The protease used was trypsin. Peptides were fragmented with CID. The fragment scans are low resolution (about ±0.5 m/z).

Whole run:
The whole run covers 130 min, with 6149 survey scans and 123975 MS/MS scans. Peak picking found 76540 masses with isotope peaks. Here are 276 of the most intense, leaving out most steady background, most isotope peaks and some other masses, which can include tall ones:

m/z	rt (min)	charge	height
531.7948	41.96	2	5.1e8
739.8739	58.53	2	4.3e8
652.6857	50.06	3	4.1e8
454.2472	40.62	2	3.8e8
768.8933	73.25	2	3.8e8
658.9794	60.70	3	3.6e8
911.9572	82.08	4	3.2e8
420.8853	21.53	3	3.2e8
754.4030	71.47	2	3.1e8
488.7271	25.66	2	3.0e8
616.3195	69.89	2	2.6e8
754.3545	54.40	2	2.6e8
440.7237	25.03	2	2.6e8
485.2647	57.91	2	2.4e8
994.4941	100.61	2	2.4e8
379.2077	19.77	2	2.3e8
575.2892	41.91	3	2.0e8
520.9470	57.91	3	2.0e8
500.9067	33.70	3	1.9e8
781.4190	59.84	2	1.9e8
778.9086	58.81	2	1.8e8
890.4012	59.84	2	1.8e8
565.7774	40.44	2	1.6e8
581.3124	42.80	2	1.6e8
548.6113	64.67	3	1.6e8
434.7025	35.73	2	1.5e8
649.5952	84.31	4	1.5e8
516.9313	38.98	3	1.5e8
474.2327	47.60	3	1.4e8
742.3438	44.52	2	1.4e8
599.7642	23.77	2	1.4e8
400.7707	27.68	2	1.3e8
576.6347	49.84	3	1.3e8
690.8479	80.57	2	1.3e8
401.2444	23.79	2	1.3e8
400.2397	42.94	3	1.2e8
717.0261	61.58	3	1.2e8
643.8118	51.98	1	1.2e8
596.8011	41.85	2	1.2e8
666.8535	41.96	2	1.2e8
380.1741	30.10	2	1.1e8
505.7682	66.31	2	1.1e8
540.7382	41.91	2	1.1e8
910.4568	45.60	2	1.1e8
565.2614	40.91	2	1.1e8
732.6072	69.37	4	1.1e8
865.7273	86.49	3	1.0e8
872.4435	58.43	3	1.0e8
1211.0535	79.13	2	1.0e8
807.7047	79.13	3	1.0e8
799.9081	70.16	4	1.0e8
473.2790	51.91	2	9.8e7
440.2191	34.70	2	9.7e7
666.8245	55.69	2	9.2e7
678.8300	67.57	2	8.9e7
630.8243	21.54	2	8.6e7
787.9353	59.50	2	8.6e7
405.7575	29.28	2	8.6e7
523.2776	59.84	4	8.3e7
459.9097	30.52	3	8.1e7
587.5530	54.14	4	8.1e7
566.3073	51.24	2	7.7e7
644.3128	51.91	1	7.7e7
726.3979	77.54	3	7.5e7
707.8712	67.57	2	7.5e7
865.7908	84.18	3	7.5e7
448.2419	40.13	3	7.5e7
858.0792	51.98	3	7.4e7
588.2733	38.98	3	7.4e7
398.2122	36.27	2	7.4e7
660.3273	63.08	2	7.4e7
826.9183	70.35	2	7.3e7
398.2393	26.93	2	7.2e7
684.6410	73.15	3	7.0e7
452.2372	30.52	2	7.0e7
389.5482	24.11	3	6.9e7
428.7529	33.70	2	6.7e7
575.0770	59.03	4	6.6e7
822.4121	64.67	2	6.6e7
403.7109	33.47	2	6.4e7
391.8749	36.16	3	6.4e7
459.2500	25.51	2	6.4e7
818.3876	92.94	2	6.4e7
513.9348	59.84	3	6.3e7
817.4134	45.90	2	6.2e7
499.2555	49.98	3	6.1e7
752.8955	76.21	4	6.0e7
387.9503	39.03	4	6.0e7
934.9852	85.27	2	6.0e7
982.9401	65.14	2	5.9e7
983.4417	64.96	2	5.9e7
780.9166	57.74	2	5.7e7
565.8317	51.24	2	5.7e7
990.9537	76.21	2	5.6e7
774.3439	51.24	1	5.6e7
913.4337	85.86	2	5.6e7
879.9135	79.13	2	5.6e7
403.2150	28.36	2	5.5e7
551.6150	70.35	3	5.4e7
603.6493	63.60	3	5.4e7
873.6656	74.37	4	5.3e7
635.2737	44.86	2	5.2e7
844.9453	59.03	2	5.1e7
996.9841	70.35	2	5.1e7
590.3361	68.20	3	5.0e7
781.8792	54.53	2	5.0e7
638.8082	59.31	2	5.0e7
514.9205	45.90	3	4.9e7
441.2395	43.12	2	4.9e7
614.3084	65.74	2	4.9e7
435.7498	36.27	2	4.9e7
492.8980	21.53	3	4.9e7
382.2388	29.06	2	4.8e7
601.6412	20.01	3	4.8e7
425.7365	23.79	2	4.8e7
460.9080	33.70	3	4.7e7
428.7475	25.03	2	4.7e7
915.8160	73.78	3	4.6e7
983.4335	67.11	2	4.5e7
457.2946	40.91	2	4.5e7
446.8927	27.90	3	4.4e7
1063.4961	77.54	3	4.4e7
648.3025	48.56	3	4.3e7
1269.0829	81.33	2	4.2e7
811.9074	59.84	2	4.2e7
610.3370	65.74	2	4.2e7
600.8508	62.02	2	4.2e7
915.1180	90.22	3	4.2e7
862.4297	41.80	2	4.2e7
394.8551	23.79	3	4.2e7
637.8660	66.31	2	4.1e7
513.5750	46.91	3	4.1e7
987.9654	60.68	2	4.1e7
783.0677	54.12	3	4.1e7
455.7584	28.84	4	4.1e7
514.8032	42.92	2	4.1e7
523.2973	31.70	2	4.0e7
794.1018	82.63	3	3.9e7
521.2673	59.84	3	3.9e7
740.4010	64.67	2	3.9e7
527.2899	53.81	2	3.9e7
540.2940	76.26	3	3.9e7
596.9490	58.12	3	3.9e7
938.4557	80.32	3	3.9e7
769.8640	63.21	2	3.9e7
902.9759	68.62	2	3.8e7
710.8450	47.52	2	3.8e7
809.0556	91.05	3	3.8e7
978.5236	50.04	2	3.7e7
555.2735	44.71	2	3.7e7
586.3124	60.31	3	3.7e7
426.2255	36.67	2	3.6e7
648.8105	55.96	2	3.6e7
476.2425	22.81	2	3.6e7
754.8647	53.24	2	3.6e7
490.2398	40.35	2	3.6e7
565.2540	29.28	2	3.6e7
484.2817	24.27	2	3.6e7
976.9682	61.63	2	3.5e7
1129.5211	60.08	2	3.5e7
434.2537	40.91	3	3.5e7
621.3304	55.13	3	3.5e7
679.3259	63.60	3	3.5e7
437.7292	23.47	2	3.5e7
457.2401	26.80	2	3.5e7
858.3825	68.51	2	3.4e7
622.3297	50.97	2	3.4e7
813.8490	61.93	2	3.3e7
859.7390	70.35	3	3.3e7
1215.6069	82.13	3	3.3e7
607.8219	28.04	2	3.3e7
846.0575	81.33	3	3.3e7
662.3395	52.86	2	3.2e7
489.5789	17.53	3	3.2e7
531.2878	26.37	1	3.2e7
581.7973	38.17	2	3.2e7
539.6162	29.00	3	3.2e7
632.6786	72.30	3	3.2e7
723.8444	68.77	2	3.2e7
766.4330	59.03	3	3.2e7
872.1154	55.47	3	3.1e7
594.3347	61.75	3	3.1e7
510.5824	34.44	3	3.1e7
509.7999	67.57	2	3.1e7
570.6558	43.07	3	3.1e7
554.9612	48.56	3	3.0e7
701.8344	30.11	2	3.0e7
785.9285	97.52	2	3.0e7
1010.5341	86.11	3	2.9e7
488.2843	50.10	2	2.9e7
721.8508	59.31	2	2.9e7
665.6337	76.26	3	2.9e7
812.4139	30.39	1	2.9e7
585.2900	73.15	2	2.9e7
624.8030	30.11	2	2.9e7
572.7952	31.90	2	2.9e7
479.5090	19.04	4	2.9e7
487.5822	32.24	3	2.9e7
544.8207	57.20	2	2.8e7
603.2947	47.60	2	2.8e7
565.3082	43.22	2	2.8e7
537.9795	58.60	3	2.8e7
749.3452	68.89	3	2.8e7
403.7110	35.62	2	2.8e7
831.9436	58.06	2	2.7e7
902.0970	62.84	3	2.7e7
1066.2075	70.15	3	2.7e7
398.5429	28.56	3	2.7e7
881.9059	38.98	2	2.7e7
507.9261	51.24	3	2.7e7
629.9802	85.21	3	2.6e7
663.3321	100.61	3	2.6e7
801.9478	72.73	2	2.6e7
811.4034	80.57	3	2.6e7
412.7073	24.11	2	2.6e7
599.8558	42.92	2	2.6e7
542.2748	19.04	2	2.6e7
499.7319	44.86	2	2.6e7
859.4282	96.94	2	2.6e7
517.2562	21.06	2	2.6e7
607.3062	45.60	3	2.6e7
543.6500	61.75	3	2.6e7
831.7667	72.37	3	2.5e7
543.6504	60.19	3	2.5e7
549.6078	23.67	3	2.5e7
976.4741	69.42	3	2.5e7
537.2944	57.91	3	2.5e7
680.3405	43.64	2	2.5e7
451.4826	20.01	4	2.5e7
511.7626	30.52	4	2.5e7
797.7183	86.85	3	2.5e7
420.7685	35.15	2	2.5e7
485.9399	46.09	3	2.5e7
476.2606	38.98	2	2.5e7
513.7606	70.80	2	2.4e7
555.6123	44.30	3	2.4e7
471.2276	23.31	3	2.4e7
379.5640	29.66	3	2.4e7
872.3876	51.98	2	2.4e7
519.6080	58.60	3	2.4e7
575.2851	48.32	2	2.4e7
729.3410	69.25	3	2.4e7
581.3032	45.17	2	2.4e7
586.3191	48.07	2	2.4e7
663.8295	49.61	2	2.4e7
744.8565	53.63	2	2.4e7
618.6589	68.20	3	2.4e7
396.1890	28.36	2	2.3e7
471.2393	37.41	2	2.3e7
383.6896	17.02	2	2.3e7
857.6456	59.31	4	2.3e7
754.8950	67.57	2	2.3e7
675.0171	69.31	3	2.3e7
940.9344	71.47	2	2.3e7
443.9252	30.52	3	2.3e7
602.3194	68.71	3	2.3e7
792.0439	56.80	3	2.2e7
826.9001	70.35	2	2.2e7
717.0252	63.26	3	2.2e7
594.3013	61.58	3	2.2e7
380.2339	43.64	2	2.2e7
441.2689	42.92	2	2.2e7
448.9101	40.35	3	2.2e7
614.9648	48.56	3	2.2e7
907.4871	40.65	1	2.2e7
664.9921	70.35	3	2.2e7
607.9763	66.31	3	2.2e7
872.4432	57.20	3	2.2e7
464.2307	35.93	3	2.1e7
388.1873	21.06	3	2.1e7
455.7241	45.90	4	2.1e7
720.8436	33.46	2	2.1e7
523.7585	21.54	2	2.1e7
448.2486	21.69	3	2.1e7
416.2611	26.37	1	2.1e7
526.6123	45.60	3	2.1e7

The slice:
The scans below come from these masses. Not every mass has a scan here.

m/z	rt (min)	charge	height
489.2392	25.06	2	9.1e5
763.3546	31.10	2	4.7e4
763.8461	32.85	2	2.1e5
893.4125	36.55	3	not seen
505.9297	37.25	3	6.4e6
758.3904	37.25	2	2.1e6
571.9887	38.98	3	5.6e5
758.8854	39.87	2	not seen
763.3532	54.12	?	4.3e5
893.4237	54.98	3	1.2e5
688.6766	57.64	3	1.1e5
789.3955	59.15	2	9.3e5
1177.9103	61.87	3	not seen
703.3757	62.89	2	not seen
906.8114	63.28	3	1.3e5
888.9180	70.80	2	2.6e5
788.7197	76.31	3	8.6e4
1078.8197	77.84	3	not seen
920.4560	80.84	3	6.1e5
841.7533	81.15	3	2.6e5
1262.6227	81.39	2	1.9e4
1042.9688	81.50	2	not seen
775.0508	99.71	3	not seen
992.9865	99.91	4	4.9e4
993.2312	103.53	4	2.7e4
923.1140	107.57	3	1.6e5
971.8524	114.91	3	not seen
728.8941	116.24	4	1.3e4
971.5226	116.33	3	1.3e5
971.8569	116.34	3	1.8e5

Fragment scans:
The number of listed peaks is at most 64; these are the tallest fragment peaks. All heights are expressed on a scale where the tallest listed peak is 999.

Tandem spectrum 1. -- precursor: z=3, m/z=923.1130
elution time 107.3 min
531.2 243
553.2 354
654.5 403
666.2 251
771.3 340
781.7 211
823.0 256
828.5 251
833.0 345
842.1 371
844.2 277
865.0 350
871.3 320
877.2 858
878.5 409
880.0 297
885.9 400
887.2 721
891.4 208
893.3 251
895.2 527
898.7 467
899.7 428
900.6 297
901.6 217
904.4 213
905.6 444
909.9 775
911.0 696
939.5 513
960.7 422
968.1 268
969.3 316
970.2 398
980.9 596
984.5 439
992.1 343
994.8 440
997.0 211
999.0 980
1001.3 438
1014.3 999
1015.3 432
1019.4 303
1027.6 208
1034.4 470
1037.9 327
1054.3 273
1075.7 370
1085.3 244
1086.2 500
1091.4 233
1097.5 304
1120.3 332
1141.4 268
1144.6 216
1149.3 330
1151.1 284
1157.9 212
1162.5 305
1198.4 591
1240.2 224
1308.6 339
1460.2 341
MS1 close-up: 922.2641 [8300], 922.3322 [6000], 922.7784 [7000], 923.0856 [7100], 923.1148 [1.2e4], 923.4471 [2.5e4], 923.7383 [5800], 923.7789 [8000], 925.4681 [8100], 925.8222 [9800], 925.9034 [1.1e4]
Peptide call: WENPLMGWASTADPLSNMVLTFSAK picked at isotope +1
Certainty: uncertain, 50%
Not ruled out: something unlisted - uncertain, 50%
Annotation:
- y5, 553.2
- y12 2+, 654.5
- y6, 666.2
- b6, 771.3
- b7, 828.5
- y17 2+, 877.2
- y18 2+, 970.2
- b8, 1014.3
- b8 isotope, 1015.3
- b9, 1085.3
- y10, 1097.5
- a10, 1144.6
- b21 2+, 1157.9

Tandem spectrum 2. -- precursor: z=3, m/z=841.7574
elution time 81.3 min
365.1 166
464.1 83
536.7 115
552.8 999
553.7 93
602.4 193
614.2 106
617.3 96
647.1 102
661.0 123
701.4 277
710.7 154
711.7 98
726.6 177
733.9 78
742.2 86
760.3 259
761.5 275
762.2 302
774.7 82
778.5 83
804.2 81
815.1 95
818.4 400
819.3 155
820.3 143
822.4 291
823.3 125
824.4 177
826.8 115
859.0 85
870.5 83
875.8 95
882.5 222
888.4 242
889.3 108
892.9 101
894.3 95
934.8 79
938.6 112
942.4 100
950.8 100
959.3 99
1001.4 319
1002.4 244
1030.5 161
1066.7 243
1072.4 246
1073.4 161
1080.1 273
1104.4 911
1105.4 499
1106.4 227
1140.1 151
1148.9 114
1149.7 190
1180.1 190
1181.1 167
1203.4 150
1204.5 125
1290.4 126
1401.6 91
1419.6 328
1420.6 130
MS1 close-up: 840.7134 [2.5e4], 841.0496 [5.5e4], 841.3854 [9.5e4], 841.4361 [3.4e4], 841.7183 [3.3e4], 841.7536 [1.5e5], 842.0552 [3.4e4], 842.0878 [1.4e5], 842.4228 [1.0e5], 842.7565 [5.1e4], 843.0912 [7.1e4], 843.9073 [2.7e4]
Peptide call: LISGEFIGALAMSEPNAGSDVVSMK
Certainty: secure, 99%
Annotation:
- y3, 365.1
- y4, 464.1
- y11 2+, 552.8
- b12 2+, 602.4
- y12 2+, 617.3
- y13 2+, 661.0
- b14-H2O 2+, 701.4
- b14 2+, 710.7
- y14 2+, 726.6
- b7, 760.3
- y15 2+, 762.2
- y16 2+, 818.4
- y8, 822.4
- y8 isotope, 823.3
- y18 2+, 882.5
- b9, 888.4
- b9 isotope, 889.3
- b10, 1001.4
- b10 isotope, 1002.4
- b21 2+, 1030.5
- b11, 1072.4
- b11 isotope, 1073.4
- b22 2+, 1080.1
- y11, 1104.4
- y23-H2O 2+, 1140.1
- y23 2+, 1148.9
- b24-H2O 2+, 1180.1
- b14-H2O, 1401.6
- b14, 1419.6
- b14 isotope, 1420.6

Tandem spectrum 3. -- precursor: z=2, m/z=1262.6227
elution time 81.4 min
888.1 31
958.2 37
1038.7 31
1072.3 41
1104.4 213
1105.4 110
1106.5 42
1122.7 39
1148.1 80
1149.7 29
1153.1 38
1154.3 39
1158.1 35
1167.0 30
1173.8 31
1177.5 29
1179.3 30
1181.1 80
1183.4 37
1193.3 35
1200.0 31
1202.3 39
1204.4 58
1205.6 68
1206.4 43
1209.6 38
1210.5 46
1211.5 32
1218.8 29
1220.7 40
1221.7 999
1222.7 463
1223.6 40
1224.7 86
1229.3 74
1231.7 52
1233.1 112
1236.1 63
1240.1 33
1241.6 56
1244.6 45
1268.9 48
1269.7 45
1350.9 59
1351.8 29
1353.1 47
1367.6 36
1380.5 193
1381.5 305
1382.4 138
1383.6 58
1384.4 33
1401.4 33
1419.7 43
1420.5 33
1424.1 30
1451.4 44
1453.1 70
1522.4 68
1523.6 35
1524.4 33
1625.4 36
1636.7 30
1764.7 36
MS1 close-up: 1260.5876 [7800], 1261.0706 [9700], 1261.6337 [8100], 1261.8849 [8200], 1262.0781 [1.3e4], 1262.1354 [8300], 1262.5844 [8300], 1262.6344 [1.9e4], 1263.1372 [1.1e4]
Peptide call: not identified

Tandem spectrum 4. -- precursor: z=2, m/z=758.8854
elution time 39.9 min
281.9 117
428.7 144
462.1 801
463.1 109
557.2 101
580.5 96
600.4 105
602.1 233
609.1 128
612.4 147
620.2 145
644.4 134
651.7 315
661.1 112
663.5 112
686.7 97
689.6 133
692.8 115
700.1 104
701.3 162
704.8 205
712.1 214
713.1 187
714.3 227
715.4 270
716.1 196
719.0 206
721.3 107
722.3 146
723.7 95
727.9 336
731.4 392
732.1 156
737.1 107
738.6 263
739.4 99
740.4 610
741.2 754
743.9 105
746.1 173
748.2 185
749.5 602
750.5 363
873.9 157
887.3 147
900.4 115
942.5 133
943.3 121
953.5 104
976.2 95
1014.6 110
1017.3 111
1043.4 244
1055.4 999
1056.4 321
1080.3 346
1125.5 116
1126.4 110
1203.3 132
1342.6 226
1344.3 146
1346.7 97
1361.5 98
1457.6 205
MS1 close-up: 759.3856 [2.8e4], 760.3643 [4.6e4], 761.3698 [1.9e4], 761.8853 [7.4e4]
Peptide call: not identified

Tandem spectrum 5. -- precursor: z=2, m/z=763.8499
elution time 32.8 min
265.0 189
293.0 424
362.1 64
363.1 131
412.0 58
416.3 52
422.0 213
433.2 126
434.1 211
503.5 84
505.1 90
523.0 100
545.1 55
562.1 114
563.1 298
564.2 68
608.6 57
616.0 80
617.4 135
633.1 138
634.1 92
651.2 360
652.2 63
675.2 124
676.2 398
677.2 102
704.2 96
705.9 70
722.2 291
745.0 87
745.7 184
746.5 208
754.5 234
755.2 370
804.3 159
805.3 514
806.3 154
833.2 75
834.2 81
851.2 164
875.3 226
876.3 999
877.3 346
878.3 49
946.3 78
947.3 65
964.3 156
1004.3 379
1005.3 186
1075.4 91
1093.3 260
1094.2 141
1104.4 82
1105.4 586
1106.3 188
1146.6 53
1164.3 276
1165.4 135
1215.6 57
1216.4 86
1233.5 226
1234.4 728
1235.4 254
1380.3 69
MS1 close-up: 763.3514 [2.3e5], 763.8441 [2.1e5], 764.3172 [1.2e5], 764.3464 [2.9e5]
Peptide call: YEETQAELEASQ[Deamidated]K
Certainty: secure, 98%
Annotation:
- a2, 265.0
- b2, 293.0
- y3, 363.1
- b3, 422.0
- y4, 434.1
- b4-H2O, 505.1
- b4, 523.0
- y5-H2O, 545.1
- y5, 563.1
- y5 isotope, 564.2
- y11-H2O 2+, 608.6
- b5-H2O, 633.1
- b5, 651.2
- b5 isotope, 652.2
- y6, 676.2
- y6 isotope, 677.2
- b6-H2O, 704.2
- b6, 722.2
- y7, 805.3
- y7 isotope, 806.3
- b7-H2O, 833.2
- b7-NH3, 834.2
- b7, 851.2
- y8, 876.3
- y8 isotope, 877.3
- b8-H2O, 946.3
- b8, 964.3
- y9, 1004.3
- y9 isotope, 1005.3
- b9, 1093.3
- b9 isotope, 1094.2
- y10, 1105.4
- y10 isotope, 1106.3
- b10, 1164.3
- b10 isotope, 1165.4
- y11-H2O, 1216.4
- y11, 1234.4
- y11 isotope, 1235.4
- b12, 1380.3

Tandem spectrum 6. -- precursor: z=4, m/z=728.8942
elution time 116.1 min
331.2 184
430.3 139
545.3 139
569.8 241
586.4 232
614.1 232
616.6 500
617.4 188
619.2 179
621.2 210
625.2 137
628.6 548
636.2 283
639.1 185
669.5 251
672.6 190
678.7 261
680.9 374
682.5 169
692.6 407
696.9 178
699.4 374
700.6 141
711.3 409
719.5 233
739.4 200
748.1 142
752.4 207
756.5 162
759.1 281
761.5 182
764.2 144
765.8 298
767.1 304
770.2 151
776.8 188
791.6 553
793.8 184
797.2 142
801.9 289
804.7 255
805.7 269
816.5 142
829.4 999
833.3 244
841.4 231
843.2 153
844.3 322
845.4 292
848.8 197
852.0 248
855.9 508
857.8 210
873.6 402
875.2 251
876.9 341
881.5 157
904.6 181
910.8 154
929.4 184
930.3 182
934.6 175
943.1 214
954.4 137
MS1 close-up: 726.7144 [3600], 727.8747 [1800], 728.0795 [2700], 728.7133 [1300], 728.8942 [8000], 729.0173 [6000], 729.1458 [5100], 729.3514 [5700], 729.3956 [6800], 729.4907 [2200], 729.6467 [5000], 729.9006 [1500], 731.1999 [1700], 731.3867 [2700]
Peptide call: VAGMLQNFEGNAVAAIAGGLVDAEALVALK
Certainty: probable, 90%
Annotation:
- y3, 331.2
- y4, 430.3
- y13 2+, 628.6
- y17 2+, 791.6
- b16 2+, 793.8
- b17 2+, 829.4
- y19 2+, 876.9
- y9, 929.4
- b20 2+, 943.1

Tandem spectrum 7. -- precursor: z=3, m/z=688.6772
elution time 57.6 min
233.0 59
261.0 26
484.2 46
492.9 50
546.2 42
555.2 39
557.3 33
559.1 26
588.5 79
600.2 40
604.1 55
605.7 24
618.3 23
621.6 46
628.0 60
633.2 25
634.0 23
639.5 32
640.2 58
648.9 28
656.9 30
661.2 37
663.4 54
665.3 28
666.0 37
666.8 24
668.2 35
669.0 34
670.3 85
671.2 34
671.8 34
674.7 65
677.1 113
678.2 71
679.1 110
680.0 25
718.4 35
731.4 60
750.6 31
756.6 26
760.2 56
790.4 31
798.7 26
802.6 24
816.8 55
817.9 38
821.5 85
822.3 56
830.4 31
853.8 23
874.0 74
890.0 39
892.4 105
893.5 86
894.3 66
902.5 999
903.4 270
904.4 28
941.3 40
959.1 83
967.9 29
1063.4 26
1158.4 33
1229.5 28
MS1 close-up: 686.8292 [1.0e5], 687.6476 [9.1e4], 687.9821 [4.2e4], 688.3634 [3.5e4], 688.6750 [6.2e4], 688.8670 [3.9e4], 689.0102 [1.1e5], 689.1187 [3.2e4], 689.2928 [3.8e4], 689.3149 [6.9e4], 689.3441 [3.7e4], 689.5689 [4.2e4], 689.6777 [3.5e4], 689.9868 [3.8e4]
Peptide call: FLGNNYLEEGPVGN[Deamidated]DIRR
Certainty: probable, 90%
Annotation:
- y9 2+, 492.9
- b5, 546.2
- y10 2+, 557.3
- y12-NH3 2+, 670.3
- y6, 731.4
- y13 2+, 760.2
- y7, 830.4
- y15 2+, 874.0
- y16 2+, 902.5
- y17 2+, 959.1

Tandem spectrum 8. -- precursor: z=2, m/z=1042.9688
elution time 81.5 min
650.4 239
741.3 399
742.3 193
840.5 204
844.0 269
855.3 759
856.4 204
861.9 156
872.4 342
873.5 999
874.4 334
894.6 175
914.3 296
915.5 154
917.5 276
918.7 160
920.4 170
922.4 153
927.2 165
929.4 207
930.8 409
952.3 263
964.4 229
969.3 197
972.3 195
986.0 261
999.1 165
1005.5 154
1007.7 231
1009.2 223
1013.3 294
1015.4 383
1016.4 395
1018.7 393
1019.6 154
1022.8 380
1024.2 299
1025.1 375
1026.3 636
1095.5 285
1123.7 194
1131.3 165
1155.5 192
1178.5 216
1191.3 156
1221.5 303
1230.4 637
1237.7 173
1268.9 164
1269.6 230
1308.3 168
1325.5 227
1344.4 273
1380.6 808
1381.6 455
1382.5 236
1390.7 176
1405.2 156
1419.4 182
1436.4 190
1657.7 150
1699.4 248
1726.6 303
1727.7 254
Peptide call: unassigned

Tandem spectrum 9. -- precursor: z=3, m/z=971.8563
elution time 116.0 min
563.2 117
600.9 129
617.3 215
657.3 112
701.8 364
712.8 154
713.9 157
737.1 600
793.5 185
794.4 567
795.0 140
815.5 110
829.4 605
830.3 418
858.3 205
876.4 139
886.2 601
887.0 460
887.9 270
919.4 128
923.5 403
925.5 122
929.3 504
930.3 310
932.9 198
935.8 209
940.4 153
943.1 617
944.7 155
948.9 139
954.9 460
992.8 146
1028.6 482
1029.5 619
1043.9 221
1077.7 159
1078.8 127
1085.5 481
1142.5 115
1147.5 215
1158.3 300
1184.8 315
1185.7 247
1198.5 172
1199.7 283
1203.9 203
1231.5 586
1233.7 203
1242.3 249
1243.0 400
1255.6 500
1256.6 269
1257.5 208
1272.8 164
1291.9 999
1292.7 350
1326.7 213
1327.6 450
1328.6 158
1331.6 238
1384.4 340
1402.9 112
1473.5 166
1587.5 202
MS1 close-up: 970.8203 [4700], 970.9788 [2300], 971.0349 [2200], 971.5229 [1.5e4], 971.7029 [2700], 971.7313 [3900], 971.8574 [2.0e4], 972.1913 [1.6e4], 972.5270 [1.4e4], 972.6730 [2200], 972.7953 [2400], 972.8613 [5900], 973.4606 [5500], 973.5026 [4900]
Peptide call: VAGMLQNFEGNAVAAIAGGLVDAEALVALK picked at isotope +1
Certainty: probable, 90%
Annotation:
- b15 2+, 737.1
- b17 2+, 829.4
- b18 2+, 858.3
- y19 2+, 876.4
- b19 2+, 886.2
- y9, 929.3
- y9 isotope, 930.3
- b20 2+, 943.1
- b21 2+, 992.8
- y10, 1028.6
- b10-H2O, 1029.5
- b23 2+, 1085.5
- y12, 1198.5
- b26 2+, 1242.3
- y13, 1255.6
- y13 isotope, 1256.6
- b27 2+, 1291.9
- y14, 1326.7
- b28 2+, 1327.6
- b13, 1331.6
- b15, 1473.5

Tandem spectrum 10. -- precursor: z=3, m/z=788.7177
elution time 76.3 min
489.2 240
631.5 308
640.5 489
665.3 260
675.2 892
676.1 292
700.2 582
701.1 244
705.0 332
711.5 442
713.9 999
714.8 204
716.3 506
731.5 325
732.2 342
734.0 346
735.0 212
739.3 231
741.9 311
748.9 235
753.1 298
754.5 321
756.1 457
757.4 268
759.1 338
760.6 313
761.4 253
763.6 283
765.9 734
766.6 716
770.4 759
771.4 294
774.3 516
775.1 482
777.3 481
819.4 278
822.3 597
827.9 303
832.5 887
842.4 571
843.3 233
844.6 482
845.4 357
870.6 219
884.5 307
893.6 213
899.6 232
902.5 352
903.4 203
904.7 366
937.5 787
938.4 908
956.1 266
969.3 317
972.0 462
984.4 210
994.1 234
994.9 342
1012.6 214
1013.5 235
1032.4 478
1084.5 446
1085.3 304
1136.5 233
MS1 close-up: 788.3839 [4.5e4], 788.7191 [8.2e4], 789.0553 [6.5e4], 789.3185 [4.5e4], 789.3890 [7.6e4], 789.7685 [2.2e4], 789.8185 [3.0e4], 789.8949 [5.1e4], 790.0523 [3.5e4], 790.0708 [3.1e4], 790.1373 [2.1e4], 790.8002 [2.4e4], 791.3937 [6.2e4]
Peptide call: YDGNHIPGSPLQFYVDAINSR picked at isotope +1
Certainty: probable, 85%
Not ruled out: something unlisted - outside chance, 15%
Annotation:
- y4, 489.2
- b12 2+, 640.5
- y6, 675.2
- y6 isotope, 676.1
- b6, 700.2
- b6 isotope, 701.1
- b13 2+, 713.9
- y7, 774.3
- y15 2+, 832.5
- b16-H2O 2+, 893.6
- b16 2+, 902.5
- y8, 937.5
- b18 2+, 994.9
- y9, 1084.5
- y9 isotope, 1085.3

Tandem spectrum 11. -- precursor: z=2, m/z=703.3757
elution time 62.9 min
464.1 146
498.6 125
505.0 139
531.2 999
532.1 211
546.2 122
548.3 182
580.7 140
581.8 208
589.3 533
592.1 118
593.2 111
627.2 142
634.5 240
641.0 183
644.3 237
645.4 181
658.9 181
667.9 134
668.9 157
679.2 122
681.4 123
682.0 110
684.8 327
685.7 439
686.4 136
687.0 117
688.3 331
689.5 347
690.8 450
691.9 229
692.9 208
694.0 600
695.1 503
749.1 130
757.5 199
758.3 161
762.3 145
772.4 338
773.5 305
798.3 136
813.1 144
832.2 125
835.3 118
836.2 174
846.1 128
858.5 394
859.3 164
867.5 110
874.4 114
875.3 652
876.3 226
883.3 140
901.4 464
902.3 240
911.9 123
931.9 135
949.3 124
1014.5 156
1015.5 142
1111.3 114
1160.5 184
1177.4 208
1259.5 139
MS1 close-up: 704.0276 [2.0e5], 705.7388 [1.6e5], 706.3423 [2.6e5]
Peptide call: VEYLEQLPGMVK
Certainty: secure, 99%
Annotation:
- y5, 531.2
- y5 isotope, 532.1
- y10 2+, 589.3
- y6, 644.3
- parent-H2O 2+, 694.0
- b6, 762.3
- y7, 772.4
- b7, 875.3
- b7 isotope, 876.3
- y8-H2O, 883.3
- y8, 901.4
- y8 isotope, 902.3
- y9, 1014.5
- b10, 1160.5
- y10, 1177.4
- b11, 1259.5

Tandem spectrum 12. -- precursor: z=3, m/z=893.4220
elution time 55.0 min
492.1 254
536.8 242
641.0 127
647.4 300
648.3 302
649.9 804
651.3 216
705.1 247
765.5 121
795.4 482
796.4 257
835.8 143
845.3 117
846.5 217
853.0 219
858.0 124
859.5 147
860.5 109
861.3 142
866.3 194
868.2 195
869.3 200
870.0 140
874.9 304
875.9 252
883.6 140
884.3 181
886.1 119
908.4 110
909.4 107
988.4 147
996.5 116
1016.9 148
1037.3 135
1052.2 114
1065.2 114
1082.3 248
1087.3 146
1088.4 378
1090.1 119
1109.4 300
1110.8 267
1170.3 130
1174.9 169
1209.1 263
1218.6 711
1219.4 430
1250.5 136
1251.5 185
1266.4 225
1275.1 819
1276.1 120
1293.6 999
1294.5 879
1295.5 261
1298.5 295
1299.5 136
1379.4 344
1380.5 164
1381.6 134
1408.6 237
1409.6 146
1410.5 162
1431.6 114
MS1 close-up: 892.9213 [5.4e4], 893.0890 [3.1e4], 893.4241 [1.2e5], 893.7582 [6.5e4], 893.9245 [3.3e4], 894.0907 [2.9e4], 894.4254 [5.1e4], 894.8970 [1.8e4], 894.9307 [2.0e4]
Peptide call: KLSEC[Carbamidomethyl]LQEVYEPEWPGRDEANK picked at isotope +1
Certainty: probable, 90%
Annotation:
- y9 2+, 536.8
- y11 2+ or y16 3+, 649.9
- y14 2+, 845.3
- b7, 859.5
- y8-NH3, 869.3
- b8, 988.4
- b18 2+, 1109.4
- y18 2+, 1110.8
- y19 2+, 1174.9
- b20 2+, 1209.1
- y20 2+, 1218.6
- b10, 1250.5
- b21 2+ or y21-H2O 2+, 1266.4
- y21 2+, 1275.1
- y11, 1298.5
- y11 isotope, 1299.5
- b11, 1379.4
- b11 isotope, 1380.5

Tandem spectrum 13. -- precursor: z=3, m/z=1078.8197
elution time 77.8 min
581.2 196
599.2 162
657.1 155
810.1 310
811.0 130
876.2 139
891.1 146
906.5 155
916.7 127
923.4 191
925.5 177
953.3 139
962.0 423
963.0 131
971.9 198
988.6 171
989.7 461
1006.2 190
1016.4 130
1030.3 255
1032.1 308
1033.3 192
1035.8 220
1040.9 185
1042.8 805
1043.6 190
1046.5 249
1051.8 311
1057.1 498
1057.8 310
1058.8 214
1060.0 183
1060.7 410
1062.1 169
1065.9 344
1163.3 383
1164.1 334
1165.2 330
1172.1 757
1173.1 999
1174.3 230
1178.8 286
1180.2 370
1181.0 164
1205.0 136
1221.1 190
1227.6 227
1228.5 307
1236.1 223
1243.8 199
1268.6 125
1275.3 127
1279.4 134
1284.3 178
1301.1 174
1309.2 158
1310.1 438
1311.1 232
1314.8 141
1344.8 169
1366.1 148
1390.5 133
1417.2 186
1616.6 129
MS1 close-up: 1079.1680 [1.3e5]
Peptide call: no peptide assigned

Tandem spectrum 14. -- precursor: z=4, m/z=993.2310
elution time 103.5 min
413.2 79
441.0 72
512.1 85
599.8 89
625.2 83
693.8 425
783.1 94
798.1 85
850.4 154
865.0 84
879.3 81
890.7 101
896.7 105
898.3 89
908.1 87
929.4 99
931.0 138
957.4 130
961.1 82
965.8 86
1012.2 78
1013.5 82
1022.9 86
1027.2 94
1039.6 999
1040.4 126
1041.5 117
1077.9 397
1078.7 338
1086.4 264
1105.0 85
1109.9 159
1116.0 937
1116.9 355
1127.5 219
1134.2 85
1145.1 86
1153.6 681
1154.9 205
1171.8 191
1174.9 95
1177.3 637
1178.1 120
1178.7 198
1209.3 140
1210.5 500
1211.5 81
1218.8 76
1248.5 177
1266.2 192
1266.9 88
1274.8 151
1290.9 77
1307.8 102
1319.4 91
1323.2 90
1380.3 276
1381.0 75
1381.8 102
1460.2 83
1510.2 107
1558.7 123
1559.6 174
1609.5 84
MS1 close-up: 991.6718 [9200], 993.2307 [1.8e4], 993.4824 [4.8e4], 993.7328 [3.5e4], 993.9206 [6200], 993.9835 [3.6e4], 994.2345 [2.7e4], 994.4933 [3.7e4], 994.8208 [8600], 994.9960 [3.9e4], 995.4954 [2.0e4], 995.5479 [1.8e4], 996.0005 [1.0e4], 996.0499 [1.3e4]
Peptide call: VEIVAINDPFIDLNYMVYMFQYDSTHGKFN[Deamidated]GTVK
Certainty: uncertain, 50%
Not ruled out: VEIVAINDPFIDLNYMVYMFQ[Deamidated]YDSTHGKFNGTVK - outside chance, 30%; something unlisted - outside chance, 20%
Annotation under the best match:
- a4, 413.2
- b4, 441.0
- b5, 512.1
- y16 2+, 931.0
- y17 2+, 1012.2
- y26 3+, 1039.6
- y27 3+, 1077.9
- y28 3+, 1116.0
- y19 2+, 1127.5
- y29 3+, 1153.6
- y30 3+, 1177.3
- y20 2+, 1209.3
- y31 3+, 1210.5
- y21 2+, 1266.2
- y33 3+, 1290.9
- y23 2+, 1380.3
- y25 2+, 1510.2
- y26 2+, 1558.7

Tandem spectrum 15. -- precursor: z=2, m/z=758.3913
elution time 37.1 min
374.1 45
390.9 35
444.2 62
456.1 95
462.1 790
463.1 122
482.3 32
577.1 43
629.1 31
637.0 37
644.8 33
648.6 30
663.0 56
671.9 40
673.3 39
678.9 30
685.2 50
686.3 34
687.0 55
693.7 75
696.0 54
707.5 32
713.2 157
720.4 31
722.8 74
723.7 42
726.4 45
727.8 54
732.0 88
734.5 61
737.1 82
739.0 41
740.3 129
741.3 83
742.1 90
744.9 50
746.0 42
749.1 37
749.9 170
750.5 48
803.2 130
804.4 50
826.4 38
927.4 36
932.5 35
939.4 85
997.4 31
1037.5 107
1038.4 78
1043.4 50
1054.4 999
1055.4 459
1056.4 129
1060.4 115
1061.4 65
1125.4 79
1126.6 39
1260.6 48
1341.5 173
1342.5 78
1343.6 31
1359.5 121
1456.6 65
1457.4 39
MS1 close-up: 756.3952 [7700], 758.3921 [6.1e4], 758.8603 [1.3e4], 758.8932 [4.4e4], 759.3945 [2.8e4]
Peptide call: RVAEQELLDASER
Certainty: secure, 99%
Annotation:
- y3-NH3, 374.1
- y3, 390.9
- y4-H2O, 444.2
- b4, 456.1
- y4, 462.1
- y4 isotope, 463.1
- y5, 577.1
- b6, 713.2
- y7, 803.2
- y7 isotope, 804.4
- b7, 826.4
- b8, 939.4
- b9-NH3, 1037.5
- b9-NH3 isotope, 1038.4
- y9-NH3, 1043.4
- b9, 1054.4
- b9 isotope, 1055.4
- y9, 1060.4
- y9 isotope, 1061.4
- b10, 1125.4
- b10 isotope, 1126.6
- y11, 1260.6
- b12, 1341.5
- y12, 1359.5

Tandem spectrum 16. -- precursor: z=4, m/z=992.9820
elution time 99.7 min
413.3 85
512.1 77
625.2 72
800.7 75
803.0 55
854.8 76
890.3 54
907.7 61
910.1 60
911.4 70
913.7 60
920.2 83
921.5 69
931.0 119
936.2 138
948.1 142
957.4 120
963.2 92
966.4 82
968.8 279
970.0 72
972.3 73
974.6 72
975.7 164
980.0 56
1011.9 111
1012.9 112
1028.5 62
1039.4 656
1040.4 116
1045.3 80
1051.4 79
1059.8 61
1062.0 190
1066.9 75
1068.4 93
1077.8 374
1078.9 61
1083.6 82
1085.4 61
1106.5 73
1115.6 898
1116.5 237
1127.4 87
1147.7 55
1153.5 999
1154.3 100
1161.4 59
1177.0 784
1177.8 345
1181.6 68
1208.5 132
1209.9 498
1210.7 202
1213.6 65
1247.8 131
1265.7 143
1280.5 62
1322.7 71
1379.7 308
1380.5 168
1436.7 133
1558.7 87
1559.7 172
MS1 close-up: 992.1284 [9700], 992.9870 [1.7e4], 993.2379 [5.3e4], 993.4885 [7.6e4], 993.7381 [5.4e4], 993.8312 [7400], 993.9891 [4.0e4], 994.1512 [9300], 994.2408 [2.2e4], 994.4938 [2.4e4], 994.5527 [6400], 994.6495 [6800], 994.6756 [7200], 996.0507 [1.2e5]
Peptide call: VEIVAINDPFIDLNYMVYMFQYDSTHGKFNGTVK
Certainty: probable, 90%
Annotation:
- a4, 413.3
- b5, 512.1
- y23 3+, 920.2
- y17 2+, 1011.9
- y26 3+, 1039.4
- y18 2+, 1062.0
- y27 3+, 1077.8
- y28 3+, 1115.6
- y19 2+, 1127.4
- y29 3+, 1153.5
- y30 3+, 1177.0
- y20 2+ or b31 3+, 1208.5
- y31 3+, 1209.9
- y32 3+, 1247.8
- y21 2+, 1265.7
- y23 2+, 1379.7
- y26 2+, 1558.7

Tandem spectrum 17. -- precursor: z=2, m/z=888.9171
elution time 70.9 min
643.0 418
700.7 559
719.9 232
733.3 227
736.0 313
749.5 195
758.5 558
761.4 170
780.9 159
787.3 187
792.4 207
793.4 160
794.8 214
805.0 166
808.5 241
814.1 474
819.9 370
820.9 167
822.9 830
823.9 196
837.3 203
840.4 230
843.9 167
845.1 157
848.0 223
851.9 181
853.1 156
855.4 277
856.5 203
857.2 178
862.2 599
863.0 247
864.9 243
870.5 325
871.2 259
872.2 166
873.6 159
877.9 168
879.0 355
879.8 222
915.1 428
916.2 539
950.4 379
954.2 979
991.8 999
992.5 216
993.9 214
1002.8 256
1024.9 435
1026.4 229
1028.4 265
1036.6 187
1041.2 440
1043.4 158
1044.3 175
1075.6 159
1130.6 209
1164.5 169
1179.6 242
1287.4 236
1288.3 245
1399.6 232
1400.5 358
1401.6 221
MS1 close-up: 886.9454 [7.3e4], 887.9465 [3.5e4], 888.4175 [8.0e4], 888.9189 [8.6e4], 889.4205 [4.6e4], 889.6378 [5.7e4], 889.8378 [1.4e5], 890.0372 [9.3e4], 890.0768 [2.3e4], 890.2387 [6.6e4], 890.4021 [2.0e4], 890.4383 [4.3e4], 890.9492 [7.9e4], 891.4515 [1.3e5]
Peptide call: SM[Oxidation]AASGNLGHTPFLDEL picked at isotope +1
Certainty: probable, 90%
Annotation:
- y13 2+ or b14 2+, 700.7
- y6, 733.3
- y14 2+, 736.0
- b15 2+, 758.5
- b9-H2O, 787.3
- b16 2+, 822.9
- b11-NH3, 1026.4
- y9, 1028.4
- b11, 1043.4
- b13, 1287.4
- y13, 1399.6
- b14, 1400.5
- b14 isotope, 1401.6

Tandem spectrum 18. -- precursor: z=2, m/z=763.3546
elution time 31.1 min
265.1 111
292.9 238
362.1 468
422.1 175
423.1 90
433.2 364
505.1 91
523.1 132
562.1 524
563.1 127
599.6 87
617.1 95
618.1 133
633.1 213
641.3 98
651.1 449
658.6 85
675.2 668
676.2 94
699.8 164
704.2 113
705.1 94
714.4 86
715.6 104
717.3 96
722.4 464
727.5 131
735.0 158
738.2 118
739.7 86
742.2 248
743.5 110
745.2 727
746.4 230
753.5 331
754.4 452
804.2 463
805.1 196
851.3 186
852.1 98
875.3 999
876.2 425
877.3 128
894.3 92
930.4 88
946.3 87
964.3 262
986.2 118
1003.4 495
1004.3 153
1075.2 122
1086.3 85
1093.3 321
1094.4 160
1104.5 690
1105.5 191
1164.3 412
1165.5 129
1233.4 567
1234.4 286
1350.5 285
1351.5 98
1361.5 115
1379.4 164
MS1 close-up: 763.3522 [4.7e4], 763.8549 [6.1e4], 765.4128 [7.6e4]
Compared with scan 5, the neutral mass is about 0.99 Da lighter. Recurring here: that scan's b2, b3, b4, b5, b7, b8, b9 and b10.
Peptide call: YEETQAELEASQK
Certainty: secure, 99%
Annotation:
- b2, 292.9
- y3, 362.1
- b3, 422.1
- y4, 433.2
- b4-H2O, 505.1
- b4, 523.1
- y5, 562.1
- y5 isotope, 563.1
- y11 2+, 617.1
- b5-H2O, 633.1
- b5, 651.1
- y6, 675.2
- y6 isotope, 676.2
- b6-H2O, 704.2
- parent-H2O 2+, 754.4
- y7, 804.2
- y7 isotope, 805.1
- b7, 851.3
- y8, 875.3
- y8 isotope, 876.2
- b8-H2O, 946.3
- b8, 964.3
- y9, 1003.4
- y9 isotope, 1004.3
- b9, 1093.3
- b9 isotope, 1094.4
- y10, 1104.5
- y10 isotope, 1105.5
- b10, 1164.3
- b10 isotope, 1165.5
- y11, 1233.4
- b12-H2O, 1361.5
- b12, 1379.4

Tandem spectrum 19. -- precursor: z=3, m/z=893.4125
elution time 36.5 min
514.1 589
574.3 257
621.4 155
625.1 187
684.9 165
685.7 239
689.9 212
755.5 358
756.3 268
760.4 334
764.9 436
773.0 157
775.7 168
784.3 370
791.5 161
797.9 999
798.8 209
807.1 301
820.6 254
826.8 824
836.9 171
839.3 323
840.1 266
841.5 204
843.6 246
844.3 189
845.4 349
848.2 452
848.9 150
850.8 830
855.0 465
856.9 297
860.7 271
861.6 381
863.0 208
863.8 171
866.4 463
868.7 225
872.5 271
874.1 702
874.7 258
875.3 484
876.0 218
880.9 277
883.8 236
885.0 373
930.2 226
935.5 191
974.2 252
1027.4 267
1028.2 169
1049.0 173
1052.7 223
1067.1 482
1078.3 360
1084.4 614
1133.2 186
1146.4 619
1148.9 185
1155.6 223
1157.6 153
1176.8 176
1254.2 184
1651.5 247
Peptide call: unidentified

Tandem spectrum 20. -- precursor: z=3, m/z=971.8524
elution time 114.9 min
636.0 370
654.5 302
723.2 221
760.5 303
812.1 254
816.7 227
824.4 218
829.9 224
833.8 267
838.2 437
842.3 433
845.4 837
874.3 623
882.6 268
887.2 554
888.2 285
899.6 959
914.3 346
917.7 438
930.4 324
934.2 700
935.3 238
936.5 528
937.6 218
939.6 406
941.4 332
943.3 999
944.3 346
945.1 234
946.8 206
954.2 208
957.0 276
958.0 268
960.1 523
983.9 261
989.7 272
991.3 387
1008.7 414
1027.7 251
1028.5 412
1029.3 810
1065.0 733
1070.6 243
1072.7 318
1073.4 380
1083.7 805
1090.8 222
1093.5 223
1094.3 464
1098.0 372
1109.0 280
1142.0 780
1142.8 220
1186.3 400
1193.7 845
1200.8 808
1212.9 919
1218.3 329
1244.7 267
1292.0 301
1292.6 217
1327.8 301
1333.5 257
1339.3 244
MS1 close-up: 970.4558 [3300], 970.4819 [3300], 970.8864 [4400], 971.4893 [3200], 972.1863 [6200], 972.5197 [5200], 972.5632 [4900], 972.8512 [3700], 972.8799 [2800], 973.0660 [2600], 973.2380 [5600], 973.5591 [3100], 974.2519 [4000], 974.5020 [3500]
Peptide call: VAGMLQN[Deamidated]FEGNAVAAIAGGLVDAEALVALK
Certainty: outside chance, 20%
Not ruled out: VAGMLQ[Deamidated]NFEGNAVAAIAGGLVDAEALVALK - outside chance, 20%; VAGMLQNFEGN[Deamidated]AVAAIAGGLVDAEALVALK - outside chance, 10%; DNLEWLARATNWAKFTATASLGVIHK - outside chance, 10%; something unlisted - uncertain, 40%
Annotation under the best match:
- b17 2+, 829.9
- b19 2+, 887.2
- b20 2+, 943.3
- b21-H2O 2+, 983.9
- b9, 991.3
- y10, 1028.5
- b25 2+, 1186.3
- b27 2+, 1292.0
- b28 2+, 1327.8

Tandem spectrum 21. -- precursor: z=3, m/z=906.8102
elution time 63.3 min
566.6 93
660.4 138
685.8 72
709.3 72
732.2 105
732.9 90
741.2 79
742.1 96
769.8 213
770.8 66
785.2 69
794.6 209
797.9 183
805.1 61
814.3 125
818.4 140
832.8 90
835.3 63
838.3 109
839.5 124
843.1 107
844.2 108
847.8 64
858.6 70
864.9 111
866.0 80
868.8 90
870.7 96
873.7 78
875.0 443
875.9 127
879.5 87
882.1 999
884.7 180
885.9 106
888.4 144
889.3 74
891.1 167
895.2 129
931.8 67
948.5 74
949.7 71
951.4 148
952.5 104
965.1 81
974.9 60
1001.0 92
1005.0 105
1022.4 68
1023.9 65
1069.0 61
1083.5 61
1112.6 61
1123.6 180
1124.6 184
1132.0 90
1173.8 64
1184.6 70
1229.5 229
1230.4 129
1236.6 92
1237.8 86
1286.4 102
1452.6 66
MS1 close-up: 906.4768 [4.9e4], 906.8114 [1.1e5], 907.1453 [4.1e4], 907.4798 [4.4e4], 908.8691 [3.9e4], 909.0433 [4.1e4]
Peptide call: AAAHC[Carbamidomethyl]AHVFTTVSQITAIEAQHLLK picked at isotope +1
Certainty: favoured, 65%
Not ruled out: AAAHC[Carbamidomethyl]AHVFTTVSQITAIEAQ[Deamidated]HLLK - outside chance, 20%; something unlisted - outside chance, 15%
Annotation under the best match:
- y6, 709.3
- b14 2+, 741.2
- b15 2+, 797.9
- b8, 818.4
- y7, 838.3
- b16-H2O 2+, 839.5
- b17-H2O 2+, 875.0
- y8, 951.4
- y8 isotope, 952.5
- b19 2+, 1005.0
- y9, 1022.4
- y10, 1123.6
- b23 2+, 1229.5
- y11, 1236.6
- b24 2+, 1286.4

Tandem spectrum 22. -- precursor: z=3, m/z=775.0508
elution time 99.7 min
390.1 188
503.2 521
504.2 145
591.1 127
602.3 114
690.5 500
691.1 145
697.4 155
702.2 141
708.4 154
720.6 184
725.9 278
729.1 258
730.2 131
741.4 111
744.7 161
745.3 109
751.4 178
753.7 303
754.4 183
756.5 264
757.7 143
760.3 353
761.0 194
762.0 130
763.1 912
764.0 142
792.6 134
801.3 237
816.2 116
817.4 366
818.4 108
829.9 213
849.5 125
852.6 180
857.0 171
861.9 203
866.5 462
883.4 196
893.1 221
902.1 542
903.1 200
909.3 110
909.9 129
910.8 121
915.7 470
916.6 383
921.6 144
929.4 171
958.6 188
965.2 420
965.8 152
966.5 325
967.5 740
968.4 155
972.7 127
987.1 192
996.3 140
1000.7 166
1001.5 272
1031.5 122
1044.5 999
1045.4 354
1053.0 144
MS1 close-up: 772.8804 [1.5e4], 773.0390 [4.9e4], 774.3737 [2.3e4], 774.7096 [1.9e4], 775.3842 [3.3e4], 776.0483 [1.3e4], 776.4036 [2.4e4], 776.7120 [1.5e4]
Peptide call: EATWESVSMMLQLGGTVIGSAR
Certainty: probable, 90%
Annotation:
- y4, 390.1
- y5, 503.2
- y5 isotope, 504.2
- y6, 602.3
- b12 2+, 697.4
- b13 2+, 753.7
- y8, 760.3
- y9, 817.4
- y9 isotope, 818.4
- b17-H2O 2+, 902.1
- b18 2+, 967.5

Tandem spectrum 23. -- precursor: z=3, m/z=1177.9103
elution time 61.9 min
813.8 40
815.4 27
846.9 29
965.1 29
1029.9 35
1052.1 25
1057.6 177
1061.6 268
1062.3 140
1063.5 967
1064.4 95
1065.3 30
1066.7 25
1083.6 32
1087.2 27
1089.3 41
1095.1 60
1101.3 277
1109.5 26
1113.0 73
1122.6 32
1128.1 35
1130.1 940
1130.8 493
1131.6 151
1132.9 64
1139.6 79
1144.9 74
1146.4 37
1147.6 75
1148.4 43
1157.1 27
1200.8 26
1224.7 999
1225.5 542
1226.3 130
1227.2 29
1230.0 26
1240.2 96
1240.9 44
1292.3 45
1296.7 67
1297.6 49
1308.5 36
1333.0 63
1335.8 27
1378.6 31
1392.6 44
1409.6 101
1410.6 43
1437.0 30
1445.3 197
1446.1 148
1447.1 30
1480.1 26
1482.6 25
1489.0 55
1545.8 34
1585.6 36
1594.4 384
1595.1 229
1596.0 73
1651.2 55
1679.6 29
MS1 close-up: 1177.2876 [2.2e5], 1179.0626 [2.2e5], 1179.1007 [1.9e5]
Peptide call: VMLPNSPEALGQATPGTSSGPGASSGPGGDHSELIVR picked at isotope +1
Certainty: uncertain, 40%
Not ruled out: something unlisted - uncertain, 60%
Annotation:
- y18 2+, 846.9
- y23 2+, 1061.6
- y34 3+, 1063.5
- y35 3+, 1101.3
- b11, 1109.5
- y25 2+, 1147.6
- b27 2+, 1224.7
- y27 2+, 1240.2
- y28 2+, 1296.7
- b13, 1308.5
- b14, 1409.6
- y31 2+, 1445.3
- y34 2+, 1594.4

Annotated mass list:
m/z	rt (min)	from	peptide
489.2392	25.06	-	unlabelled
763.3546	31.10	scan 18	YEETQAELEASQK
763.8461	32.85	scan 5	YEETQAELEASQ[Deamidated]K
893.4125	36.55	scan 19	unlabelled
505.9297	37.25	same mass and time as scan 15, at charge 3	RVAEQELLDASER
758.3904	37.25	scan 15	RVAEQELLDASER
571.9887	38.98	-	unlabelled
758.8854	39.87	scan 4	unlabelled
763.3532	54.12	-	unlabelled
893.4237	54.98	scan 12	KLSEC[Carbamidomethyl]LQEVYEPEWPGRDEANK picked at isotope +1
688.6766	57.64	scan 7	FLGNNYLEEGPVGN[Deamidated]DIRR
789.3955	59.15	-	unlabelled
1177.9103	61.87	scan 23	VMLPNSPEALGQATPGTSSGPGASSGPGGDHSELIVR picked at isotope +1 (only a guess)
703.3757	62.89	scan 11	VEYLEQLPGMVK
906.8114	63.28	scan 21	AAAHC[Carbamidomethyl]AHVFTTVSQITAIEAQHLLK picked at isotope +1 (modification uncertain)
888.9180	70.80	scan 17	SM[Oxidation]AASGNLGHTPFLDEL picked at isotope +1
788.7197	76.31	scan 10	YDGNHIPGSPLQFYVDAINSR picked at isotope +1
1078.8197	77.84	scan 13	unlabelled
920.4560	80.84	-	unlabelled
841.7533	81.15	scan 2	LISGEFIGALAMSEPNAGSDVVSMK
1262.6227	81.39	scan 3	unlabelled
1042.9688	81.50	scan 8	unlabelled
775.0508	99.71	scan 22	EATWESVSMMLQLGGTVIGSAR
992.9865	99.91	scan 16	VEIVAINDPFIDLNYMVYMFQYDSTHGKFNGTVK
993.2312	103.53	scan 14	VEIVAINDPFIDLNYMVYMFQYDSTHGKFN[Deamidated]GTVK (uncertain)
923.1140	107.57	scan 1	WENPLMGWASTADPLSNMVLTFSAK picked at isotope +1 (uncertain)
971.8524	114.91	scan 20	VAGMLQN[Deamidated]FEGNAVAAIAGGLVDAEALVALK (only a guess)
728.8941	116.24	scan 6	VAGMLQNFEGNAVAAIAGGLVDAEALVALK
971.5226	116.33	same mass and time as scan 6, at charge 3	VAGMLQNFEGNAVAAIAGGLVDAEALVALK
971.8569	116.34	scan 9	VAGMLQNFEGNAVAAIAGGLVDAEALVALK picked at isotope +1